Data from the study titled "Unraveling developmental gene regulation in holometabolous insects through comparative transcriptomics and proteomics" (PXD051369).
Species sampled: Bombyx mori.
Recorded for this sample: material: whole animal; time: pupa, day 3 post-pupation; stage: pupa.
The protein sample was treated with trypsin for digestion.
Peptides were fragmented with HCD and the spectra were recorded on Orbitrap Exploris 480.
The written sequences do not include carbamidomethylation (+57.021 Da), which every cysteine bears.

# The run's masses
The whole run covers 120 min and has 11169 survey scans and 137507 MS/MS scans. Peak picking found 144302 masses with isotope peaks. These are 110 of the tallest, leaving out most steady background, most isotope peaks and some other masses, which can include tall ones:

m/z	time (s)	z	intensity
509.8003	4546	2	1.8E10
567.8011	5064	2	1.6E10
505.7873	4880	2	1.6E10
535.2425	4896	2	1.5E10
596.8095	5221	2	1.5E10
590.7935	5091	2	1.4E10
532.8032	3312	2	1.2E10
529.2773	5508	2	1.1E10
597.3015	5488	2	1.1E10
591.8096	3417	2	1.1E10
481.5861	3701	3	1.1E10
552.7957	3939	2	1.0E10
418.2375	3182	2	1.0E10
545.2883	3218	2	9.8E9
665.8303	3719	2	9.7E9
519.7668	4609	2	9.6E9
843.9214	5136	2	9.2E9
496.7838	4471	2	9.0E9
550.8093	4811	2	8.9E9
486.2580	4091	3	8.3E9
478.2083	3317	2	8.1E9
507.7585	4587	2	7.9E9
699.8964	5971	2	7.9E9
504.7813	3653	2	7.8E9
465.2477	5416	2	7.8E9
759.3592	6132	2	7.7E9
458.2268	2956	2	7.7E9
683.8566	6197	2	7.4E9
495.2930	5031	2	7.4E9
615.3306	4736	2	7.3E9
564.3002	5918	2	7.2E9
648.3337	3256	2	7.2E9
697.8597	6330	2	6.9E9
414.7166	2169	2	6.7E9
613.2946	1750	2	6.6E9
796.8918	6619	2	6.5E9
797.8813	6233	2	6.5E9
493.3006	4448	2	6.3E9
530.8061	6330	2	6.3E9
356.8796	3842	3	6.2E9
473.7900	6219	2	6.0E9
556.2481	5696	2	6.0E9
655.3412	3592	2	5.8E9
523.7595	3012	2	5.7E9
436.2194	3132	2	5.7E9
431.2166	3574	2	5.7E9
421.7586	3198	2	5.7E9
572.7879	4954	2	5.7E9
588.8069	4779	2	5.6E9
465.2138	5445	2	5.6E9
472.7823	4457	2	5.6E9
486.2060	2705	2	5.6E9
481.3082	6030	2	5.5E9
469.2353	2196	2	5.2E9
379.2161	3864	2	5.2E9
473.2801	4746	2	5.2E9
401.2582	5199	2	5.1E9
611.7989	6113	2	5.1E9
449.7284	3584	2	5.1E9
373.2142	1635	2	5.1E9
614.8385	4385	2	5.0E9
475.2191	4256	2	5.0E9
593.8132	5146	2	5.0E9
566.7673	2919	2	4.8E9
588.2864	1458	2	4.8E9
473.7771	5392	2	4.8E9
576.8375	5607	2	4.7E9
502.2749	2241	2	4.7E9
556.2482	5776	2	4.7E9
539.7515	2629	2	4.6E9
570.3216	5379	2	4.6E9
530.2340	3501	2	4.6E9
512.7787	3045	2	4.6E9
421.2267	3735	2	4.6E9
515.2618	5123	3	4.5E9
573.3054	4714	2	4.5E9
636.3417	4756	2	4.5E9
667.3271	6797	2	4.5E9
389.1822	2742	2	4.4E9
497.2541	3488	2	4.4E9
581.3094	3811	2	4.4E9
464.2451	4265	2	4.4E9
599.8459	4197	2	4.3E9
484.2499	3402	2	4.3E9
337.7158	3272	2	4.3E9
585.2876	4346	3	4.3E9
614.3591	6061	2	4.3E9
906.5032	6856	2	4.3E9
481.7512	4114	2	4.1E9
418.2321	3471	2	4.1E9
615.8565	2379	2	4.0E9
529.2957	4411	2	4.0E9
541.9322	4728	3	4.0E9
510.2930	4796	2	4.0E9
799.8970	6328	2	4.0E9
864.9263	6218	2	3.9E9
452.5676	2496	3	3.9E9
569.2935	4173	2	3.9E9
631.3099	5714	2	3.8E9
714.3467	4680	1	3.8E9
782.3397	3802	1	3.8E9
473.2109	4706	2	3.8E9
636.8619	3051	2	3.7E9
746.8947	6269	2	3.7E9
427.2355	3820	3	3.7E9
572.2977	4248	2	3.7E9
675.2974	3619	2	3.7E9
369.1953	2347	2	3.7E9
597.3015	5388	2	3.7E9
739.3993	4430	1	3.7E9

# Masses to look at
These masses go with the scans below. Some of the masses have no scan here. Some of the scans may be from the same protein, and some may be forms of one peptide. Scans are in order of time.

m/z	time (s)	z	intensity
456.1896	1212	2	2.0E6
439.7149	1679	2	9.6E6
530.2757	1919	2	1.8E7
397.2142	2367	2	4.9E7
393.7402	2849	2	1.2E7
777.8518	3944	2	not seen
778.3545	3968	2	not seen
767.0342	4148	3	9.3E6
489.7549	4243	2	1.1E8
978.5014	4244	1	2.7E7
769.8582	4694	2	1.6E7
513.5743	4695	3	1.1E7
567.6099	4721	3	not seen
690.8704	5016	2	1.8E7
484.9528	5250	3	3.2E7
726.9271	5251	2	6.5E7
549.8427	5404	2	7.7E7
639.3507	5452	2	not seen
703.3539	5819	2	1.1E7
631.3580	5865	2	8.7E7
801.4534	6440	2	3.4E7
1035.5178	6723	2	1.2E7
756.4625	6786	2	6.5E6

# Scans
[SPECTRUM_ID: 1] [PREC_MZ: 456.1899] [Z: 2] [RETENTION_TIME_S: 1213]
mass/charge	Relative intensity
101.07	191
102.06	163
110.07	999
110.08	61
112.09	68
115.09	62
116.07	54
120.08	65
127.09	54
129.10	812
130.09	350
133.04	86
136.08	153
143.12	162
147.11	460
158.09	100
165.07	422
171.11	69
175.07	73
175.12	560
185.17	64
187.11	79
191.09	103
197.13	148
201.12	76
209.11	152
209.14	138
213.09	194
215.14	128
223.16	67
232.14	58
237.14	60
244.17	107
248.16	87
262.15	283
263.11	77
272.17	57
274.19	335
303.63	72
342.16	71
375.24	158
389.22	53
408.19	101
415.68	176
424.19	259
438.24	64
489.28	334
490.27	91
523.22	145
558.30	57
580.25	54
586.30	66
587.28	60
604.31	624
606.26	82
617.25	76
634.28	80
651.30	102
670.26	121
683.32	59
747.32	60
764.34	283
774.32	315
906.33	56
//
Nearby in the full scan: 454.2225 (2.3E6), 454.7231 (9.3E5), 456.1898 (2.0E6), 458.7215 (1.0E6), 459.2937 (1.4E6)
Leading candidate: unknown

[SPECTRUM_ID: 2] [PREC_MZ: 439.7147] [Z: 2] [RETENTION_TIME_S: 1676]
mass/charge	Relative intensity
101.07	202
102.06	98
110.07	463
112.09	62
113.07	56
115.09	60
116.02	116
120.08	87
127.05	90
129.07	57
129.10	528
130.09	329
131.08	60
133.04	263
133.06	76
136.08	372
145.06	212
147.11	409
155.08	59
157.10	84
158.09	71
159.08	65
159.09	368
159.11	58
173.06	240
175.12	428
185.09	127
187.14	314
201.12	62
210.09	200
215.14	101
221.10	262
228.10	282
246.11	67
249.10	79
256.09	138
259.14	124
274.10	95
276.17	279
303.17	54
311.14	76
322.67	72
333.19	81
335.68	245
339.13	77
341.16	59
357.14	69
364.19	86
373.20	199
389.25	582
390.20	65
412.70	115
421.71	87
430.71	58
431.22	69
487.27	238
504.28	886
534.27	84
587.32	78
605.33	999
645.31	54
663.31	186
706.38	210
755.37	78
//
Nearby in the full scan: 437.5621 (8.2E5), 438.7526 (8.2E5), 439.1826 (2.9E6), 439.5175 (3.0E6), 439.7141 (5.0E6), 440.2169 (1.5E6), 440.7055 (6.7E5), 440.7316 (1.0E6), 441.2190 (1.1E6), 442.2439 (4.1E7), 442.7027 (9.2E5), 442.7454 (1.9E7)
Leading candidate: DGTTDITR
Chance of being right: 0.99
Could also be: n/a
Annotated peaks:
175.12	y1
276.17	y2
389.25	y3
504.28	y4
605.33	y5
303.17	y5²⁺
706.38	y6
173.06	b2
274.10	b3
158.09	y1-NH3
259.14	y2-NH3
587.32	y5-H2O
373.20	y7-H2O²⁺
256.09	b3-H2O
357.14	b4-H2O
145.06	a2
246.11	a3
430.71	p-H2O²⁺
131.08	int(GT-CO)
159.08	int(GT)
187.14	int(IT-CO)
215.14	int(IT)
431.22	int(TTDI)
112.09	immonium R-NH3

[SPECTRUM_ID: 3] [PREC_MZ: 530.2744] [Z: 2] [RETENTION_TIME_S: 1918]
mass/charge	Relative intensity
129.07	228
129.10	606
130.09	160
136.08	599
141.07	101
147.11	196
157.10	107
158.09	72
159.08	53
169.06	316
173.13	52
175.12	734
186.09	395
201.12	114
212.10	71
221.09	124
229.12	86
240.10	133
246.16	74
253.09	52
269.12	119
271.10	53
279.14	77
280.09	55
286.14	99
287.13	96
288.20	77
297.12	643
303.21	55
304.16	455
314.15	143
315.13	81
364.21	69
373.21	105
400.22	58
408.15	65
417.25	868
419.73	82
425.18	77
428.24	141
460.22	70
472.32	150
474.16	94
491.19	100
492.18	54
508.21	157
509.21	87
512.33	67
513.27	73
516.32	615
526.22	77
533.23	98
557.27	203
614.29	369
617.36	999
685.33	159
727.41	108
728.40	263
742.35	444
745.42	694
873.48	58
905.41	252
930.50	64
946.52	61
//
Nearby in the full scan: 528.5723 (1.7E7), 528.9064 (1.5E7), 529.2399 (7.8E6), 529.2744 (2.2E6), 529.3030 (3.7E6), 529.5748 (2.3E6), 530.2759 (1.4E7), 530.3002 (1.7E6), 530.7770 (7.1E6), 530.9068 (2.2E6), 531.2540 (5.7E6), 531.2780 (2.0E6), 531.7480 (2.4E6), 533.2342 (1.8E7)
Leading candidate: EGQQTVIER
Chance of being right: 0.99
Could also be: n/a
Annotated peaks:
175.12	y1
304.16	y2
417.25	y3
516.32	y4
617.36	y5
745.42	y6
873.48	y7
930.50	y8
315.13	b3
158.09	y1-NH3
400.22	y3-NH3
727.41	y6-H2O
728.40	y6-NH3
364.21	y6-H2O²⁺
428.24	y7-H2O²⁺
169.06	b2-H2O
297.12	b3-H2O
425.18	b4-H2O
526.22	b5-H2O
159.08	a2
287.13	a3
173.13	int(TV-CO)
186.09	int(GQ)
201.12	int(TV)
314.15	int(GQQ)

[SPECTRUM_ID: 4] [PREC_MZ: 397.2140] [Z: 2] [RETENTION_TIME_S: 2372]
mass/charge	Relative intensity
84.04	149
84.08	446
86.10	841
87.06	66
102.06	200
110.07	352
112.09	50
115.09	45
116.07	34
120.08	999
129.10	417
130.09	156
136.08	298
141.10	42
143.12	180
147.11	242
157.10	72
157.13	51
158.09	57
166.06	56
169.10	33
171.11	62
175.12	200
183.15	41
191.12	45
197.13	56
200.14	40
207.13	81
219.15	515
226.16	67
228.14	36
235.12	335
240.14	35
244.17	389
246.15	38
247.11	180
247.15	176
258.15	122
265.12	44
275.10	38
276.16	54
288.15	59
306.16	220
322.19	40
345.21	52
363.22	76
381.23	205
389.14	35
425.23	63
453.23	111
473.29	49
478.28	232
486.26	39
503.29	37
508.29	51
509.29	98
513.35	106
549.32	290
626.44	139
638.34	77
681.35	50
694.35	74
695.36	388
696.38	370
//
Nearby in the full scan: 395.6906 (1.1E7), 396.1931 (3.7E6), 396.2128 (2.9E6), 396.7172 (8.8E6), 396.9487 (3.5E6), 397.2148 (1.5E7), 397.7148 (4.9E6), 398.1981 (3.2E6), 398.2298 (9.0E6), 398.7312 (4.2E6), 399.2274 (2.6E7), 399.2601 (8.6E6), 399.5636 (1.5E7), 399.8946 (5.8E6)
Leading candidate: VGEYGIR
Chance of being right: 0.70
Could also be: AVDYVAR [0.20]
Annotated peaks, assuming the first:
175.12	y1
508.29	y4
694.35	y6
157.10	b2
158.09	y1-NH3
129.10	a2
258.15	a3
84.04	immonium E-H2O
86.10	immonium L/I
102.06	immonium E
112.09	immonium R-NH3
136.08	immonium Y

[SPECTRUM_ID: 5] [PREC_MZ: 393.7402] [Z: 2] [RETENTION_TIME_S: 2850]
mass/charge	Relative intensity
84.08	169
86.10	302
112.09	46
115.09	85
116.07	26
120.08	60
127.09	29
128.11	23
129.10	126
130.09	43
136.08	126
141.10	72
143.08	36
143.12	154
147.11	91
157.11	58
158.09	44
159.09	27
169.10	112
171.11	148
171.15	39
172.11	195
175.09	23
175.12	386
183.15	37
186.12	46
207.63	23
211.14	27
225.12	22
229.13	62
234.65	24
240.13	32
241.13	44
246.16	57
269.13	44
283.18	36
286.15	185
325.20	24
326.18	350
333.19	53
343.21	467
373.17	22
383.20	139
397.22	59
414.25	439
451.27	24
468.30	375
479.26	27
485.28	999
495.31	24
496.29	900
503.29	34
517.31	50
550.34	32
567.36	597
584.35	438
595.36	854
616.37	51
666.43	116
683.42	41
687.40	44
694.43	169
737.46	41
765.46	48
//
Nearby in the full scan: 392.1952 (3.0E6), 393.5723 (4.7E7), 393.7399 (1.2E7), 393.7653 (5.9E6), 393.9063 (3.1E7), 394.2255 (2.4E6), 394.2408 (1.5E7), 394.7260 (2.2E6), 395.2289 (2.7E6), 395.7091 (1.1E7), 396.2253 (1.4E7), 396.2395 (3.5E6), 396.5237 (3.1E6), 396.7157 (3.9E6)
Leading candidate: VALLQDK
Chance of being right: 0.90
Could also be: n/a
Annotated peaks:
147.11	y1
503.29	y4
616.37	y5
687.40	y6
171.11	b2
129.10	y1-H2O
130.09	y1-NH3
373.17	y3-NH3
143.12	a2
84.08	immonium K-NH3
86.10	immonium L/I
Probable second peptide in the scan: REPLVVAAPAR [z=3] - y1 175.12, y2 246.16, b2 286.15, y3 343.21, b3 383.20, y4 414.25, y5 485.28, b4 496.29, y6 584.35, b5 595.36, y7 683.42, b6 694.43, b7 765.46

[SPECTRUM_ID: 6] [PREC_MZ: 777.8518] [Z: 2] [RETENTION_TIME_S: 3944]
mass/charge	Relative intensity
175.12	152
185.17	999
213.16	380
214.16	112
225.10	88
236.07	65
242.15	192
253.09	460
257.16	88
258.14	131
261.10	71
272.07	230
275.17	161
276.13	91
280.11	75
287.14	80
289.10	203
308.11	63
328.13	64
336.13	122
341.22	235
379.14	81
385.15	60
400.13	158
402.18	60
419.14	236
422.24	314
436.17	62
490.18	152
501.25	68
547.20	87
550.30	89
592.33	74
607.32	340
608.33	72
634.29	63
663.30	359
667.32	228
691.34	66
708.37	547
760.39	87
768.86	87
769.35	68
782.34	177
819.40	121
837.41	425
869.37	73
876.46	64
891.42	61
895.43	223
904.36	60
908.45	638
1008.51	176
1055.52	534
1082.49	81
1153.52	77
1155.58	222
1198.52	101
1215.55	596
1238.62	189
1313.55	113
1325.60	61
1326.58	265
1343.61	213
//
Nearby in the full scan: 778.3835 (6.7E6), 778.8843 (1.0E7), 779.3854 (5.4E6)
Leading candidate: DHM[Oxidation]FLLDSGGQYR
Chance of being right: 0.99
Could also be: n/a
Annotated peaks:
175.12	y1
667.32	y6
782.34	y7
895.43	y8
1008.51	y9
1155.58	y10
253.09	b2
400.13	b3
547.20	b4
1238.62	y11-CH4SO
336.13	b3-CH4SO
225.10	a2

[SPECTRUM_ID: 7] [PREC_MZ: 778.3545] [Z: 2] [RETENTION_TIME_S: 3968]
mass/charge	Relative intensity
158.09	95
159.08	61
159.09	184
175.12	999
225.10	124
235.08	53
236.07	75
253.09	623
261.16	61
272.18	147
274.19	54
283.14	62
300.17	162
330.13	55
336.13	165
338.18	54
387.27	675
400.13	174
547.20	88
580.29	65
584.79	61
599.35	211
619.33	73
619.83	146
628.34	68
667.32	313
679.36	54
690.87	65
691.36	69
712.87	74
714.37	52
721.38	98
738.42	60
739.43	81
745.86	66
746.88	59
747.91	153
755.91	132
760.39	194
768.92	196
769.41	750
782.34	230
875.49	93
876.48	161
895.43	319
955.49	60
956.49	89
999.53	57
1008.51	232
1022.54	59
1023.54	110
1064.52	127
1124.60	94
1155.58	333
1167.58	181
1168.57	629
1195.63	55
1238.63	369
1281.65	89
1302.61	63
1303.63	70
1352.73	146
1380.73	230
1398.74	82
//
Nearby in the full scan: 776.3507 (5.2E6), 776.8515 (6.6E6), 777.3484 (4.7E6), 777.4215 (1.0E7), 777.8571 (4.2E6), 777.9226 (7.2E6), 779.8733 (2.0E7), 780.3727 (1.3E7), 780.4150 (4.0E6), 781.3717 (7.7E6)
Leading candidate: DHM[Oxidation]FLLDSGGQYR with an M+1 precursor
Chance of being right: 0.99
Could also be: n/a
Annotated peaks:
175.12	y1
338.18	y2
580.29	y5
667.32	y6
782.34	y7
895.43	y8
1008.51	y9
1155.58	y10
1302.61	y11
253.09	b2
400.13	b3
547.20	b4
158.09	y1-NH3
235.08	b2-H2O
336.13	b3-CH4SO
225.10	a2
745.86	p-CH4SO²⁺

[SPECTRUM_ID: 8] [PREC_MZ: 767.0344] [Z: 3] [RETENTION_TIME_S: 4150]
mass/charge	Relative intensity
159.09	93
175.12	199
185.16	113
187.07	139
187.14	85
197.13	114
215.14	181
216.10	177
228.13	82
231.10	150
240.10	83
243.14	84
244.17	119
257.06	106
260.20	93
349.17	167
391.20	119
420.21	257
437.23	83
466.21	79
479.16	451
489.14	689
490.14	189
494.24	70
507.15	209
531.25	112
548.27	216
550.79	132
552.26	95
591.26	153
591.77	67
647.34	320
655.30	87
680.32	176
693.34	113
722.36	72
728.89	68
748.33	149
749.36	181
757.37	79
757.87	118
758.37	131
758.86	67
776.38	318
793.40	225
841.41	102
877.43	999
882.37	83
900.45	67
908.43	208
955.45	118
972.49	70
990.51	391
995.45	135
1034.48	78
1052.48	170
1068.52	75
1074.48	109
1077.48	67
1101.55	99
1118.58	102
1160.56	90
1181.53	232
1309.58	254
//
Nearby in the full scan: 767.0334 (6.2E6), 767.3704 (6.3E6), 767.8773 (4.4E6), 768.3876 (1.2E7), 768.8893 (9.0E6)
Leading candidate: WLHDQIDSGEQITEVQASDK
Chance of being right: 0.98
Could also be: n/a
Annotated peaks:
349.17	y3
420.21	y4
548.27	y5
647.34	y6
776.38	y7
877.43	y8
990.51	y9
1118.58	y10
437.23	b3
552.26	b4
680.32	b5
793.40	b6
908.43	b7
995.45	b8
1052.48	b9
1181.53	b10
591.26	b10²⁺
1309.58	b11
655.30	b11²⁺
531.25	y5-NH3
758.37	y7-H2O
972.49	y9-H2O
1101.55	y10-NH3
550.79	y10-H2O²⁺
1034.48	b9-H2O
187.07	int(GE)
187.14	int(IT-CO)
197.13	int(IT-H2O)
215.14	int(IT)
228.13	int(VQ)
231.10	int(TE)
494.24	int(LHDQ)
159.09	immonium W

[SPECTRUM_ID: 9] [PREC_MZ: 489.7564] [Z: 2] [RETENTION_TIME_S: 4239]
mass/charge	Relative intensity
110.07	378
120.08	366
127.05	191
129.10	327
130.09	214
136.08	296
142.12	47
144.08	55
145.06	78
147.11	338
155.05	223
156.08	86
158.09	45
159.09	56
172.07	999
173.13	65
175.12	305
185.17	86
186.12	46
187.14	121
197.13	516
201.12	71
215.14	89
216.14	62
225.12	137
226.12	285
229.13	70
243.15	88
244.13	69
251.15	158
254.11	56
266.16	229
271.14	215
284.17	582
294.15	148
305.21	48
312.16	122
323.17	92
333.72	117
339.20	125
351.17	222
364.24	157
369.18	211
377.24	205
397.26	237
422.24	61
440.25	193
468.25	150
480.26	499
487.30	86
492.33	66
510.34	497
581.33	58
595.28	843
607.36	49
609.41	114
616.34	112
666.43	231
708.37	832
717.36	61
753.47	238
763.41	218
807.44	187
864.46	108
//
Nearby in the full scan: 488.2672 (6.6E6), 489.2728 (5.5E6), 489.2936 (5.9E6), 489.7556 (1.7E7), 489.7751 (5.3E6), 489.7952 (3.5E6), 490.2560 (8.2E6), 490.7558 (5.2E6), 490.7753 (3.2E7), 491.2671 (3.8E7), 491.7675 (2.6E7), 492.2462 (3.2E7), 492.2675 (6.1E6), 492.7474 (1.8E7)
Leading candidate: GNVLDSFAR
Chance of being right: 0.99
Could also be: n/a
Annotated peaks:
175.12	y1
480.26	y4
595.28	y5
708.37	y6
807.44	y7
172.07	b2
271.14	b3
158.09	y1-NH3
155.05	b2-NH3
254.11	b3-NH3
144.08	a2
243.15	a3
120.08	immonium F

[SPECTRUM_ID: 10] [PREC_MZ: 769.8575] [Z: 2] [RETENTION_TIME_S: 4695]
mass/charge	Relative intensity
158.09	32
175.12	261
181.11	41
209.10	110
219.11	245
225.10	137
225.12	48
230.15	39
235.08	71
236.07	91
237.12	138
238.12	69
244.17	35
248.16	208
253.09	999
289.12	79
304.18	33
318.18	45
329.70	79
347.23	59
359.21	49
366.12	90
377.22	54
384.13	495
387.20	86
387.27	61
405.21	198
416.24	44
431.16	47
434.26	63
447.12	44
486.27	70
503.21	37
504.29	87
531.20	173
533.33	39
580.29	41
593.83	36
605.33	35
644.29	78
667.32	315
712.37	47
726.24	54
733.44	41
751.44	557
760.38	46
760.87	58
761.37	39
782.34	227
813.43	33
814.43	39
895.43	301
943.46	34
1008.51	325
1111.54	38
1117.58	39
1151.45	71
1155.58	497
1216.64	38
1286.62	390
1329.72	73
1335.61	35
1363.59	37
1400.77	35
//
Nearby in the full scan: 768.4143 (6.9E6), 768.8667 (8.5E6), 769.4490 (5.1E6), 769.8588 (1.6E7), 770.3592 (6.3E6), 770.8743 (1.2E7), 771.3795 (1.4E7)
Relative to scan 6, the neutral mass is about 15.99 Da lighter. Shared peaks include that scan's b2, y1, y6, y7, y8, y9 and y10. Shifted by that mass: that scan's b3 to 384.13, b4 to 531.20.
Leading candidate: DHMFLLDSGGQYR
Chance of being right: 0.99
Could also be: n/a
Annotated peaks:
175.12	y1
580.29	y5
667.32	y6
782.34	y7
895.43	y8
1008.51	y9
1155.58	y10
1286.62	y11
253.09	b2
384.13	b3
531.20	b4
644.29	b5
158.09	y1-NH3
235.08	b2-H2O
366.12	b3-H2O
225.10	a2
503.21	a4

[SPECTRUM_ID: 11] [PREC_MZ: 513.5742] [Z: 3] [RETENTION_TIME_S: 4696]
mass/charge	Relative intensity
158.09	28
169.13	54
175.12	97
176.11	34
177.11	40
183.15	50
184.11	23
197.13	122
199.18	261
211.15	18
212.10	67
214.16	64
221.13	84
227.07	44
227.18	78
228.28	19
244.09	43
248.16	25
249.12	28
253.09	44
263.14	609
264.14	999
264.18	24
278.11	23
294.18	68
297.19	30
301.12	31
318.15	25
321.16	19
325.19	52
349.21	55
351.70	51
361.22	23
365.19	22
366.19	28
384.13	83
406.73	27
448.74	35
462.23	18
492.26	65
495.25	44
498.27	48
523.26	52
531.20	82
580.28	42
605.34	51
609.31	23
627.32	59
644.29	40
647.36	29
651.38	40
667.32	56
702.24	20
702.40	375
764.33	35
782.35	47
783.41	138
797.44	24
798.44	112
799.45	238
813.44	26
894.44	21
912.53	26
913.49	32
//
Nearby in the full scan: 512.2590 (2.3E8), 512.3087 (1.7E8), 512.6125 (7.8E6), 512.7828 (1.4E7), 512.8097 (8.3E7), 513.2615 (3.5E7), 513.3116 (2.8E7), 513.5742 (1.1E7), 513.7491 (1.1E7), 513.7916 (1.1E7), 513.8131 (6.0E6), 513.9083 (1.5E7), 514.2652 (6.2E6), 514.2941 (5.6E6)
The same neutral mass as scan 10, at another charge and at about the same time. The peaks in common include that scan's b2, b3, b4, b5, y1, y5, y6 and y7.
Leading candidate: DHMFLLDSGGQYR
Chance of being right: 0.90
Could also be: n/a
Annotated peaks:
175.12	y1
523.26	y4
580.28	y5
667.32	y6
782.35	y7
253.09	b2
384.13	b3
531.20	b4
644.29	b5
158.09	y1-NH3
321.16	y2-NH3
764.33	y7-H2O

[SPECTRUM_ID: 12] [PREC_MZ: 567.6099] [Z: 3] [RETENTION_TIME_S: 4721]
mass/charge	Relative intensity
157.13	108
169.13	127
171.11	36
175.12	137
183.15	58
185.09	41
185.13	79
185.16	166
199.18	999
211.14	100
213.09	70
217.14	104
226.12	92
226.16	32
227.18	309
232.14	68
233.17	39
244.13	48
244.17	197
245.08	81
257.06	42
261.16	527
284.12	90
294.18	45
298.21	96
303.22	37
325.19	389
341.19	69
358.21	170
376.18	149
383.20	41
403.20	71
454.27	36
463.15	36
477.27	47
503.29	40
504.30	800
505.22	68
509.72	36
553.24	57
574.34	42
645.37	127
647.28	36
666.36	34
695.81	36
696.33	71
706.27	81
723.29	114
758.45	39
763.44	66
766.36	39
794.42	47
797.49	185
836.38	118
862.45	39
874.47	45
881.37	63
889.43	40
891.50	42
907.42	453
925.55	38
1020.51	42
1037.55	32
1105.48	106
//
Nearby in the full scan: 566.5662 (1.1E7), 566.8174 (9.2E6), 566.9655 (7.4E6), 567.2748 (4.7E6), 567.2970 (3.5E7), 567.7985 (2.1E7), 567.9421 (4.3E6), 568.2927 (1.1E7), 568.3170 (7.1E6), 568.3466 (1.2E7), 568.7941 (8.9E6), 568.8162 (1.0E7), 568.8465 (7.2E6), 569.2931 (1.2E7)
Leading candidate: LVPDAVSHDEFWER with an M+1 precursor
Chance of being right: 0.75
Could also be: n/a
Annotated peaks:
175.12	y1
766.36	y5
881.37	y6
509.72	y7²⁺
1105.48	y8
553.24	y8²⁺
695.81	y11²⁺
185.16	a2

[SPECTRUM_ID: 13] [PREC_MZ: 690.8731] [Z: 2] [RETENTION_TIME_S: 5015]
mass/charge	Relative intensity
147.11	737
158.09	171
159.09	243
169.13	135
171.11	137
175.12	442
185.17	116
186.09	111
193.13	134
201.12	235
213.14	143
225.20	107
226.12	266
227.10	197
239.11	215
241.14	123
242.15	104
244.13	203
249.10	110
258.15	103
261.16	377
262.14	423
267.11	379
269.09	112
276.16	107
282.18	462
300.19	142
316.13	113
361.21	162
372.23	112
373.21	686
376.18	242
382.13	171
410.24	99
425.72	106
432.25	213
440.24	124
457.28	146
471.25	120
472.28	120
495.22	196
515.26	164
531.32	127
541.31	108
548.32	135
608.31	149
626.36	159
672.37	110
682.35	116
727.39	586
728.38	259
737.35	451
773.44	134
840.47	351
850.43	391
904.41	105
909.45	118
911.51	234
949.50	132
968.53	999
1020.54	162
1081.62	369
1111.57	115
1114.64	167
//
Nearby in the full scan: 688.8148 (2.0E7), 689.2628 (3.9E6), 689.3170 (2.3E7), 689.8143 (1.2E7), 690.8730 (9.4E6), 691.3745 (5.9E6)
Leading candidate: HEDLIEIVAVDK
Chance of being right: 0.99
Could also be: n/a
Annotated peaks:
147.11	y1
262.14	y2
361.21	y3
432.25	y4
531.32	y5
773.44	y7
1114.64	y10
267.11	b2
382.13	b3
495.22	b4
608.31	b5
737.35	b6
850.43	b7
425.72	b7²⁺
949.50	b8
1020.54	b9
244.13	y2-H2O
249.10	b2-H2O
239.11	a2
471.25	int(EDLI)

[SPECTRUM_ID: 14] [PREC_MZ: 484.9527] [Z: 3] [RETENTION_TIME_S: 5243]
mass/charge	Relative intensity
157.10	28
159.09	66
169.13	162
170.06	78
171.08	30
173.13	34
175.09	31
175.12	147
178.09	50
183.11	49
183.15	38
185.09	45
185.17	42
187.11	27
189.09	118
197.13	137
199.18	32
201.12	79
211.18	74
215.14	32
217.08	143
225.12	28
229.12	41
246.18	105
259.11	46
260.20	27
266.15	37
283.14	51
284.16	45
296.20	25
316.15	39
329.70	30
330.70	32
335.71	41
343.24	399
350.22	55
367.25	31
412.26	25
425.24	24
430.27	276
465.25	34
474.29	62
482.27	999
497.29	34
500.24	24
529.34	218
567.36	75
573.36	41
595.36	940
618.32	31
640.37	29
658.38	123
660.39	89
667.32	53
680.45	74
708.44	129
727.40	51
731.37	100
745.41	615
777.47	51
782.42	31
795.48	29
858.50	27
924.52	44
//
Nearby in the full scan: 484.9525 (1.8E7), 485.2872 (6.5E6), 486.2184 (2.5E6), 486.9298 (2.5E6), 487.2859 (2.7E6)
Leading candidate: RPIDLISEVSPVK
Chance of being right: 0.99
Could also be: n/a
Annotated peaks:
246.18	y2
343.24	y3
430.27	y4
529.34	y5
658.38	y6
745.41	y7
858.50	y8
367.25	b3
482.27	b4
595.36	b5
708.44	b6
795.48	b7
924.52	b8
412.26	y4-H2O
640.37	y6-H2O
727.40	y7-H2O
350.22	b3-NH3
175.12	b3-H2O²⁺
465.25	b4-NH3
777.47	b7-H2O
567.36	a5
680.45	a6
157.10	int(SP-CO)
169.13	int(PV-CO)
173.13	int(IS-CO)
183.11	int(IS-H2O)
185.09	int(SP)
187.11	int(VS)
189.09	int(SE-CO)
197.13	int(PV)
201.12	int(IS)
217.08	int(SE)
229.12	int(ID)
266.15	int(VSP-H2O)
284.16	int(VSP)
316.15	int(SEV)

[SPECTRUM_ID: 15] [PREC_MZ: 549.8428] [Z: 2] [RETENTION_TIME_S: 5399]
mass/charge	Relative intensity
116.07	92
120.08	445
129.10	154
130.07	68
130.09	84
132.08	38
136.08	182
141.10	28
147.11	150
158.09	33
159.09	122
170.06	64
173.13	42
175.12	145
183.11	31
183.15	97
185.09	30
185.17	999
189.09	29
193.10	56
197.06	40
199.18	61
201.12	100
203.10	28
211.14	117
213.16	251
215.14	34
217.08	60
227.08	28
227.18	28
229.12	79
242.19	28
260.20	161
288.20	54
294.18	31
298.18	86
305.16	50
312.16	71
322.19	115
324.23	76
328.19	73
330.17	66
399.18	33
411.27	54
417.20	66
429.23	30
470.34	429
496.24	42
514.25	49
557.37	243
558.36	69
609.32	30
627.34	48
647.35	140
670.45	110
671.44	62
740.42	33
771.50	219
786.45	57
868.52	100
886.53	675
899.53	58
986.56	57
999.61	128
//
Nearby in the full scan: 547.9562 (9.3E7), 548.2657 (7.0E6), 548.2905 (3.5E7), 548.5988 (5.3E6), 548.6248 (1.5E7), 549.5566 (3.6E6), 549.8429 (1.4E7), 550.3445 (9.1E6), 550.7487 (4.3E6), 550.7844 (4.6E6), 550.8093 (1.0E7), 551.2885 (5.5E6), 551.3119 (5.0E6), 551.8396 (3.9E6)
Leading candidate: VLDTLSPILK
Chance of being right: 0.99
Could also be: n/a
Annotated peaks:
147.11	y1
260.20	y2
470.34	y4
557.37	y5
670.45	y6
771.50	y7
886.53	y8
999.61	y9
213.16	b2
328.19	b3
429.23	b4
129.10	y1-H2O
130.09	y1-NH3
242.19	y2-H2O
868.52	y8-H2O
185.17	a2
173.13	int(LS-CO)
183.11	int(LS-H2O)
183.15	int(PI-CO)
185.09	int(SP)
189.09	int(DT-CO)
199.18	int(IL-CO)
201.12	int(LS)
211.14	int(PI)
215.14	int(TL)
217.08	int(DT)
227.18	int(IL)
229.12	int(LD)
298.18	int(LSP)
312.16	int(LDT-H2O)
324.23	int(PIL)
330.17	int(LDT)
417.20	int(DTLS)

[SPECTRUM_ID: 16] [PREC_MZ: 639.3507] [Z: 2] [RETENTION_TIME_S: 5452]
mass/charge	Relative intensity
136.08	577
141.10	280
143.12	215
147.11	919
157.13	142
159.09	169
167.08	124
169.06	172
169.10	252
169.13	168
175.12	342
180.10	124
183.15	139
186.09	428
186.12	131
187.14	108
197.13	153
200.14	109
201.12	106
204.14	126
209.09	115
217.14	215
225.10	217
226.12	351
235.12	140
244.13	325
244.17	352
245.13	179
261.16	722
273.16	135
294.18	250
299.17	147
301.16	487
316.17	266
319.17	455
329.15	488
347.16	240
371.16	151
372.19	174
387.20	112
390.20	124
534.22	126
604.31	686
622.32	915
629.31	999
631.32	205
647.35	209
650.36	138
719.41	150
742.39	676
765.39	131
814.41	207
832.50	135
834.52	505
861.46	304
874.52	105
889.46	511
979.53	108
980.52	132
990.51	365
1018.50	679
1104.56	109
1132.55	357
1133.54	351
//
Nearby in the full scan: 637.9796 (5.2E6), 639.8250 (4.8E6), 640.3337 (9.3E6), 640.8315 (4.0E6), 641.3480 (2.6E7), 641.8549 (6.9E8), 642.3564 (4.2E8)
Leading candidate: GQIM[Oxidation]IGSALFPK
Chance of being right: 0.80
Could also be: n/a
Annotated peaks:
147.11	y1
244.17	y2
719.41	y7
832.50	y8
979.53	y9
186.09	b2
299.17	b3
169.06	b2-NH3
980.52	y9 M+1

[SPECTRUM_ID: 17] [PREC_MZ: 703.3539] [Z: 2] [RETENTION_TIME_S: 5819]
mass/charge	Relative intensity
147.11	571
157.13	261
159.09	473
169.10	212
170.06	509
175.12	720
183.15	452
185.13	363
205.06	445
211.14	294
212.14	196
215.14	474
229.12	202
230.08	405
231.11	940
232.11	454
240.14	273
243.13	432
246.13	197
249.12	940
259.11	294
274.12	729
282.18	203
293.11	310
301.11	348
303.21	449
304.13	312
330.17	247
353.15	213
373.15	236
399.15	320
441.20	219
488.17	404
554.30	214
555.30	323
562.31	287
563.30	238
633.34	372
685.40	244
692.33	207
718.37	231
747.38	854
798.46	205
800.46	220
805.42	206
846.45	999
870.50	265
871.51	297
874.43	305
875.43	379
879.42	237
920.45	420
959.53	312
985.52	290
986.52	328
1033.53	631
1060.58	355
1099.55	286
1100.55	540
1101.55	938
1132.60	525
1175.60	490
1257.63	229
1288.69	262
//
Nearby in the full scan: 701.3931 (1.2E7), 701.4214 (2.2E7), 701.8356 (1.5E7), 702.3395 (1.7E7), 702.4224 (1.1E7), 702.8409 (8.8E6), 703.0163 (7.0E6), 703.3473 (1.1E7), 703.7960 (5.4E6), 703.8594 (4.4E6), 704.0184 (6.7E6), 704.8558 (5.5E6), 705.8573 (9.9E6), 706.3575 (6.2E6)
Leading candidate: ICVLDIEMEGVK
Chance of being right: 0.90
Could also be: n/a
Annotated peaks:
147.11	y1
692.33	y6
805.42	y7
920.45	y8
1033.53	y9
1132.60	y10
274.12	b2
246.13	a2
Probable second peptide in the scan: EFNDALELDTIVNASGDRK [z=3] - y6 633.34, y7 747.38, y8 846.45, y9 959.53, y10 1060.58, y11 1175.60, y12 1288.69

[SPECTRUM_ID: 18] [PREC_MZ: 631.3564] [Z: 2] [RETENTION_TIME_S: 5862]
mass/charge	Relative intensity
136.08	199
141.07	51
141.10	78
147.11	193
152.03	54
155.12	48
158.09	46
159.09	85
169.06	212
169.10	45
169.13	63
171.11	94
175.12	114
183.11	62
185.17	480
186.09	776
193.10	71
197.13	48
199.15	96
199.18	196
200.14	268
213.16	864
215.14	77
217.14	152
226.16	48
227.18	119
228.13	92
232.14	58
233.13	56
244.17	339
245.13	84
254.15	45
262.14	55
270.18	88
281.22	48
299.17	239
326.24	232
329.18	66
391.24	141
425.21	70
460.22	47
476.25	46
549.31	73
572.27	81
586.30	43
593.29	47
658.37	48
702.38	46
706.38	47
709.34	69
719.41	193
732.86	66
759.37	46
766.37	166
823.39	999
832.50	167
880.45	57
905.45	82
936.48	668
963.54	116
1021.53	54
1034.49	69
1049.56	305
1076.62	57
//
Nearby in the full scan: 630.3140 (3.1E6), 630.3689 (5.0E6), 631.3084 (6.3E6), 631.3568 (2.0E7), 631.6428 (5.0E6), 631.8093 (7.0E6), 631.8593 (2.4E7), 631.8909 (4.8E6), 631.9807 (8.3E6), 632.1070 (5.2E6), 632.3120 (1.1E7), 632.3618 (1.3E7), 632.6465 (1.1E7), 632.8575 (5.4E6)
Leading candidate: GQIMIGSALFPK
Chance of being right: 0.90
Could also be: n/a
Annotated peaks:
147.11	y1
244.17	y2
391.24	y3
719.41	y7
832.50	y8
963.54	y9
1076.62	y10
186.09	b2
299.17	b3
226.16	y2-H2O
169.06	b2-NH3
158.09	a2
329.18	int(IGSA)
Probable second peptide in the scan: VLILGGCGFIGR [z=2] - y1 175.12, b2 213.16, y2 232.14, b3 326.24, y5 549.31, y6 709.34, y7 766.37, y8 823.39, y9 936.48, y10 1049.56

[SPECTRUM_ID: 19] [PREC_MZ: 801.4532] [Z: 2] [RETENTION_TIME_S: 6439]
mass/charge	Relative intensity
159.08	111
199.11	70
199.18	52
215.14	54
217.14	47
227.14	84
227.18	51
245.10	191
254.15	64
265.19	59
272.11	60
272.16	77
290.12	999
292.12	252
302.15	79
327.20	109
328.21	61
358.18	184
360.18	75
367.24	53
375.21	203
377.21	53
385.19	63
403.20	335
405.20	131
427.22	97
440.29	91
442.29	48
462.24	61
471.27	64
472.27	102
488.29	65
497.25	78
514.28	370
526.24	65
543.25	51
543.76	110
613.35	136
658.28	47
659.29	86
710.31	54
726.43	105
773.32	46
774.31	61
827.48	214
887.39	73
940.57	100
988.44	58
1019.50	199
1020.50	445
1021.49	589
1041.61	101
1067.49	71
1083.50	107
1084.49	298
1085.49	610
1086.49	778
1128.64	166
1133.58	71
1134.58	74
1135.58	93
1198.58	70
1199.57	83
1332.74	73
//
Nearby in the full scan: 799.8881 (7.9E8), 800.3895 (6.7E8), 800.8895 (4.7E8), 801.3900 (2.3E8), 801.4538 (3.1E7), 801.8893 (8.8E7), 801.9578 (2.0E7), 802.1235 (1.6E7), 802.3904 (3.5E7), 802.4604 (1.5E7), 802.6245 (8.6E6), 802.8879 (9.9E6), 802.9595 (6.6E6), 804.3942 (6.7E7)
Leading candidate: GVLGFSTLTLVPNQR
Chance of being right: 0.99
Could also be: n/a
Annotated peaks:
514.28	y4
613.35	y5
726.43	y6
827.48	y7
940.57	y8
1041.61	y9
1128.64	y10
1332.74	y12
327.20	b4
497.25	y4-NH3

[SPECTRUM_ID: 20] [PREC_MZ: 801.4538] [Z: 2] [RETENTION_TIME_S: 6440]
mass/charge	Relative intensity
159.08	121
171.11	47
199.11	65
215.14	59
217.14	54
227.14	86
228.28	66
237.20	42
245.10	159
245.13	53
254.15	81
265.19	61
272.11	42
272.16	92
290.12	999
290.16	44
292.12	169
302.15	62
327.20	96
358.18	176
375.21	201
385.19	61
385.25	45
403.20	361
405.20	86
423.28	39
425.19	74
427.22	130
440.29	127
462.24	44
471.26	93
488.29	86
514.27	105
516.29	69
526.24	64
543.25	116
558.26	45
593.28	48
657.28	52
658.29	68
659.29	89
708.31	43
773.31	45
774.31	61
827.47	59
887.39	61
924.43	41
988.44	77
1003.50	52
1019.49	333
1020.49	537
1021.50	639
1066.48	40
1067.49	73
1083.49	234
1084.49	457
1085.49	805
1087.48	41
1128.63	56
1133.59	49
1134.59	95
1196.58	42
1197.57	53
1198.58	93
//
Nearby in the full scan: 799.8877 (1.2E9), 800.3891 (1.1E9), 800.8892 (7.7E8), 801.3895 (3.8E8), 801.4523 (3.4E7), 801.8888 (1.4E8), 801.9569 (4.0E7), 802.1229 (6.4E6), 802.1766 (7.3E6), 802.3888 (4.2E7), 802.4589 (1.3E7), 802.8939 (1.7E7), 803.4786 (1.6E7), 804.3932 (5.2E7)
The same precursor as scan 19 and at about the same time. Shared peaks include that scan's b4, y4, y7 and y10.
Leading candidate: GVLGFSTLTLVPNQR
Chance of being right: 0.90
Could also be: n/a
Annotated peaks:
514.27	y4
827.47	y7
1128.63	y10
327.20	b4
Probable second peptide in the scan: TGMLLPTLDMTMM[Oxidation]K [z=2] - b2 159.08, b3 290.12, b4 403.20, y3 425.19, b5 516.29, y4 526.24, y9 1083.49, y10 1196.58

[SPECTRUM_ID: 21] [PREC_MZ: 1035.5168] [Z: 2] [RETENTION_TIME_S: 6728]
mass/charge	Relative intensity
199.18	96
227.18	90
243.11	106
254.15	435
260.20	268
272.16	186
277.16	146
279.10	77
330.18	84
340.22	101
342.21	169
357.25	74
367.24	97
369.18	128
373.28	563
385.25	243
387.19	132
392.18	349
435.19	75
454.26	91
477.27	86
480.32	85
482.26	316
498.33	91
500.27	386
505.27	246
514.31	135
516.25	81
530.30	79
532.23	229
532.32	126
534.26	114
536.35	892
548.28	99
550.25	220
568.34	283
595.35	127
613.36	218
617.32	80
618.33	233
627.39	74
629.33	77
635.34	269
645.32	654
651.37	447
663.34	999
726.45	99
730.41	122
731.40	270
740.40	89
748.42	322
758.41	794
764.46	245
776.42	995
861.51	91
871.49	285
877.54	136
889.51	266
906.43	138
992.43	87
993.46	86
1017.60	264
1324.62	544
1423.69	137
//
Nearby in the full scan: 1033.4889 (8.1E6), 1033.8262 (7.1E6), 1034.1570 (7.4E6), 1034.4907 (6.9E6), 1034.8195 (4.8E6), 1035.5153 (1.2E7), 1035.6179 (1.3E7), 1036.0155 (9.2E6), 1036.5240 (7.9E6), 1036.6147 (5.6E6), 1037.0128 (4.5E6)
Leading candidate: VDATFIVPAYSPEFEAWK
Chance of being right: 0.90
Could also be: n/a
Annotated peaks:
906.43	y7
993.46	y8
1324.62	y11
1423.69	y12
387.19	b4
534.26	b5
369.18	b4-H2O
516.25	b5-H2O
629.33	b6-H2O

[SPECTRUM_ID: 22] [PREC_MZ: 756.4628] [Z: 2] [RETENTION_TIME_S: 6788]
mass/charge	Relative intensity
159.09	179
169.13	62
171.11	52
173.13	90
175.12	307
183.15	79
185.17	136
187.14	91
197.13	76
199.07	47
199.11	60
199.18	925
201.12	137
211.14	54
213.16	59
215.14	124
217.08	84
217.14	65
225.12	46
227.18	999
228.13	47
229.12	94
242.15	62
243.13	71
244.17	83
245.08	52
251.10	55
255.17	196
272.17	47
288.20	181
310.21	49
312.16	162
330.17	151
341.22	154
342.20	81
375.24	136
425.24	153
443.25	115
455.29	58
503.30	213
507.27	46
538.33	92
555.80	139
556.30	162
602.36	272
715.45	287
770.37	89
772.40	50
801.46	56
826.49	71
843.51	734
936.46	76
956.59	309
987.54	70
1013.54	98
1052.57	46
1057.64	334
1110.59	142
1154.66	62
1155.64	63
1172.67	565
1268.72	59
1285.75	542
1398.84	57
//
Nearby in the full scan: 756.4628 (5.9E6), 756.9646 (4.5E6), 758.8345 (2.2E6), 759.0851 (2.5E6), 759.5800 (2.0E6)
Leading candidate: ILLDTIQLVQSLR
Chance of being right: 0.99
Could also be: n/a
Annotated peaks:
175.12	y1
288.20	y2
375.24	y3
503.30	y4
602.36	y5
715.45	y6
843.51	y7
956.59	y8
1057.64	y9
1172.67	y10
1285.75	y11
1398.84	y12
227.18	b2
455.29	b4
826.49	y7-NH3
1154.66	y10-H2O
1155.64	y10-NH3
1268.72	y11-NH3
538.33	b5-H2O
199.18	a2
173.13	int(SL-CO)
185.17	int(LV-CO)
187.14	int(TI-CO)
197.13	int(TI-H2O)
199.07	int(DT-H2O)
201.12	int(SL)
213.16	int(LV)
215.14	int(TI)
217.08	int(DT)
228.13	int(VQ)
229.12	int(LD)
242.15	int(IQ)
312.16	int(LDT-H2O)
330.17	int(LDT)
341.22	int(QLV)
342.20	int(LLD)
443.25	int(LLDT)

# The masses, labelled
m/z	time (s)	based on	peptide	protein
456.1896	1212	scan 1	unlabelled	-
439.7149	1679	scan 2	DGTTDITR	Xaa-Pro aminopeptidase ApepP (A0A8R1WEG3)
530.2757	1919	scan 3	EGQQTVIER	Xaa-Pro aminopeptidase ApepP (A0A8R1WEG3)
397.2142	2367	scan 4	VGEYGIR (uncertain)	Xaa-Pro aminopeptidase ApepP (A0A8R1WEG3), if the peptide is right
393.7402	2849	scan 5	VALLQDK	BSD domain-containing protein (A0A8R2R6R6)
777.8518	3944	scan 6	DHM[Oxidation]FLLDSGGQYR	Xaa-Pro aminopeptidase ApepP (A0A8R1WEG3)
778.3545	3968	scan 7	DHM[Oxidation]FLLDSGGQYR with an M+1 precursor	Xaa-Pro aminopeptidase ApepP (A0A8R1WEG3)
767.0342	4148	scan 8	WLHDQIDSGEQITEVQASDK	Xaa-Pro aminopeptidase ApepP (A0A8R1WEG3)
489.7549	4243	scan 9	GNVLDSFAR	Xaa-Pro aminopeptidase ApepP (A0A8R1WEG3)
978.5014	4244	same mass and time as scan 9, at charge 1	GNVLDSFAR	Xaa-Pro aminopeptidase ApepP (A0A8R1WEG3)
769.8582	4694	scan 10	DHMFLLDSGGQYR	Xaa-Pro aminopeptidase ApepP (A0A8R1WEG3)
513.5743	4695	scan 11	DHMFLLDSGGQYR	Xaa-Pro aminopeptidase ApepP (A0A8R1WEG3)
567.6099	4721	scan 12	LVPDAVSHDEFWER with an M+1 precursor (uncertain)	BSD domain-containing protein (A0A8R2R6R6), if the peptide is right
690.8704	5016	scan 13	HEDLIEIVAVDK	Xaa-Pro aminopeptidase ApepP (A0A8R1WEG3)
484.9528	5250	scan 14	RPIDLISEVSPVK	Xaa-Pro aminopeptidase ApepP (A0A8R1WEG3)
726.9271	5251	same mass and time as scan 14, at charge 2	RPIDLISEVSPVK	Xaa-Pro aminopeptidase ApepP (A0A8R1WEG3)
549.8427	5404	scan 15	VLDTLSPILK	Xaa-Pro aminopeptidase ApepP (A0A8R1WEG3)
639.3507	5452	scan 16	GQIM[Oxidation]IGSALFPK (uncertain)	Xaa-Pro aminopeptidase ApepP (A0A8R1WEG3), if the peptide is right
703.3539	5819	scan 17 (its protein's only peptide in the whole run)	ICVLDIEMEGVK	guanylate kinase (Q2F688) (rests on one peptide)
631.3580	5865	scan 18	GQIMIGSALFPK	Xaa-Pro aminopeptidase ApepP (A0A8R1WEG3)
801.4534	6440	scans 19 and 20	GVLGFSTLTLVPNQR	Xaa-Pro aminopeptidase ApepP (A0A8R1WEG3)
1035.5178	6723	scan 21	VDATFIVPAYSPEFEAWK	BSD domain-containing protein (A0A8R2R6R6)
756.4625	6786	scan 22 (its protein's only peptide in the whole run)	ILLDTIQLVQSLR	Genetic suppressor element-like domain-containing protein (A0A8R2LY09) (rests on one peptide)

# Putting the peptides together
- Scans 2, 3, 6, 7, 8, 9, 10, 11, 13, 14, 15, 18, 19 and 20: 10 peptides of Xaa-Pro aminopeptidase ApepP (A0A8R1WEG3). These scans cover residues 342-354, 385-404, 440-469, 491-502, 506-514, 578-589, 607-621 and 644-653 of its 674 residues. Scans 4 and 16 may belong here too.
- Scans 5 and 21: 2 peptides of BSD domain-containing protein (A0A8R2R6R6). These scans cover residues 138-155 and 206-212 of its 396 residues. Scan 12 may belong here too.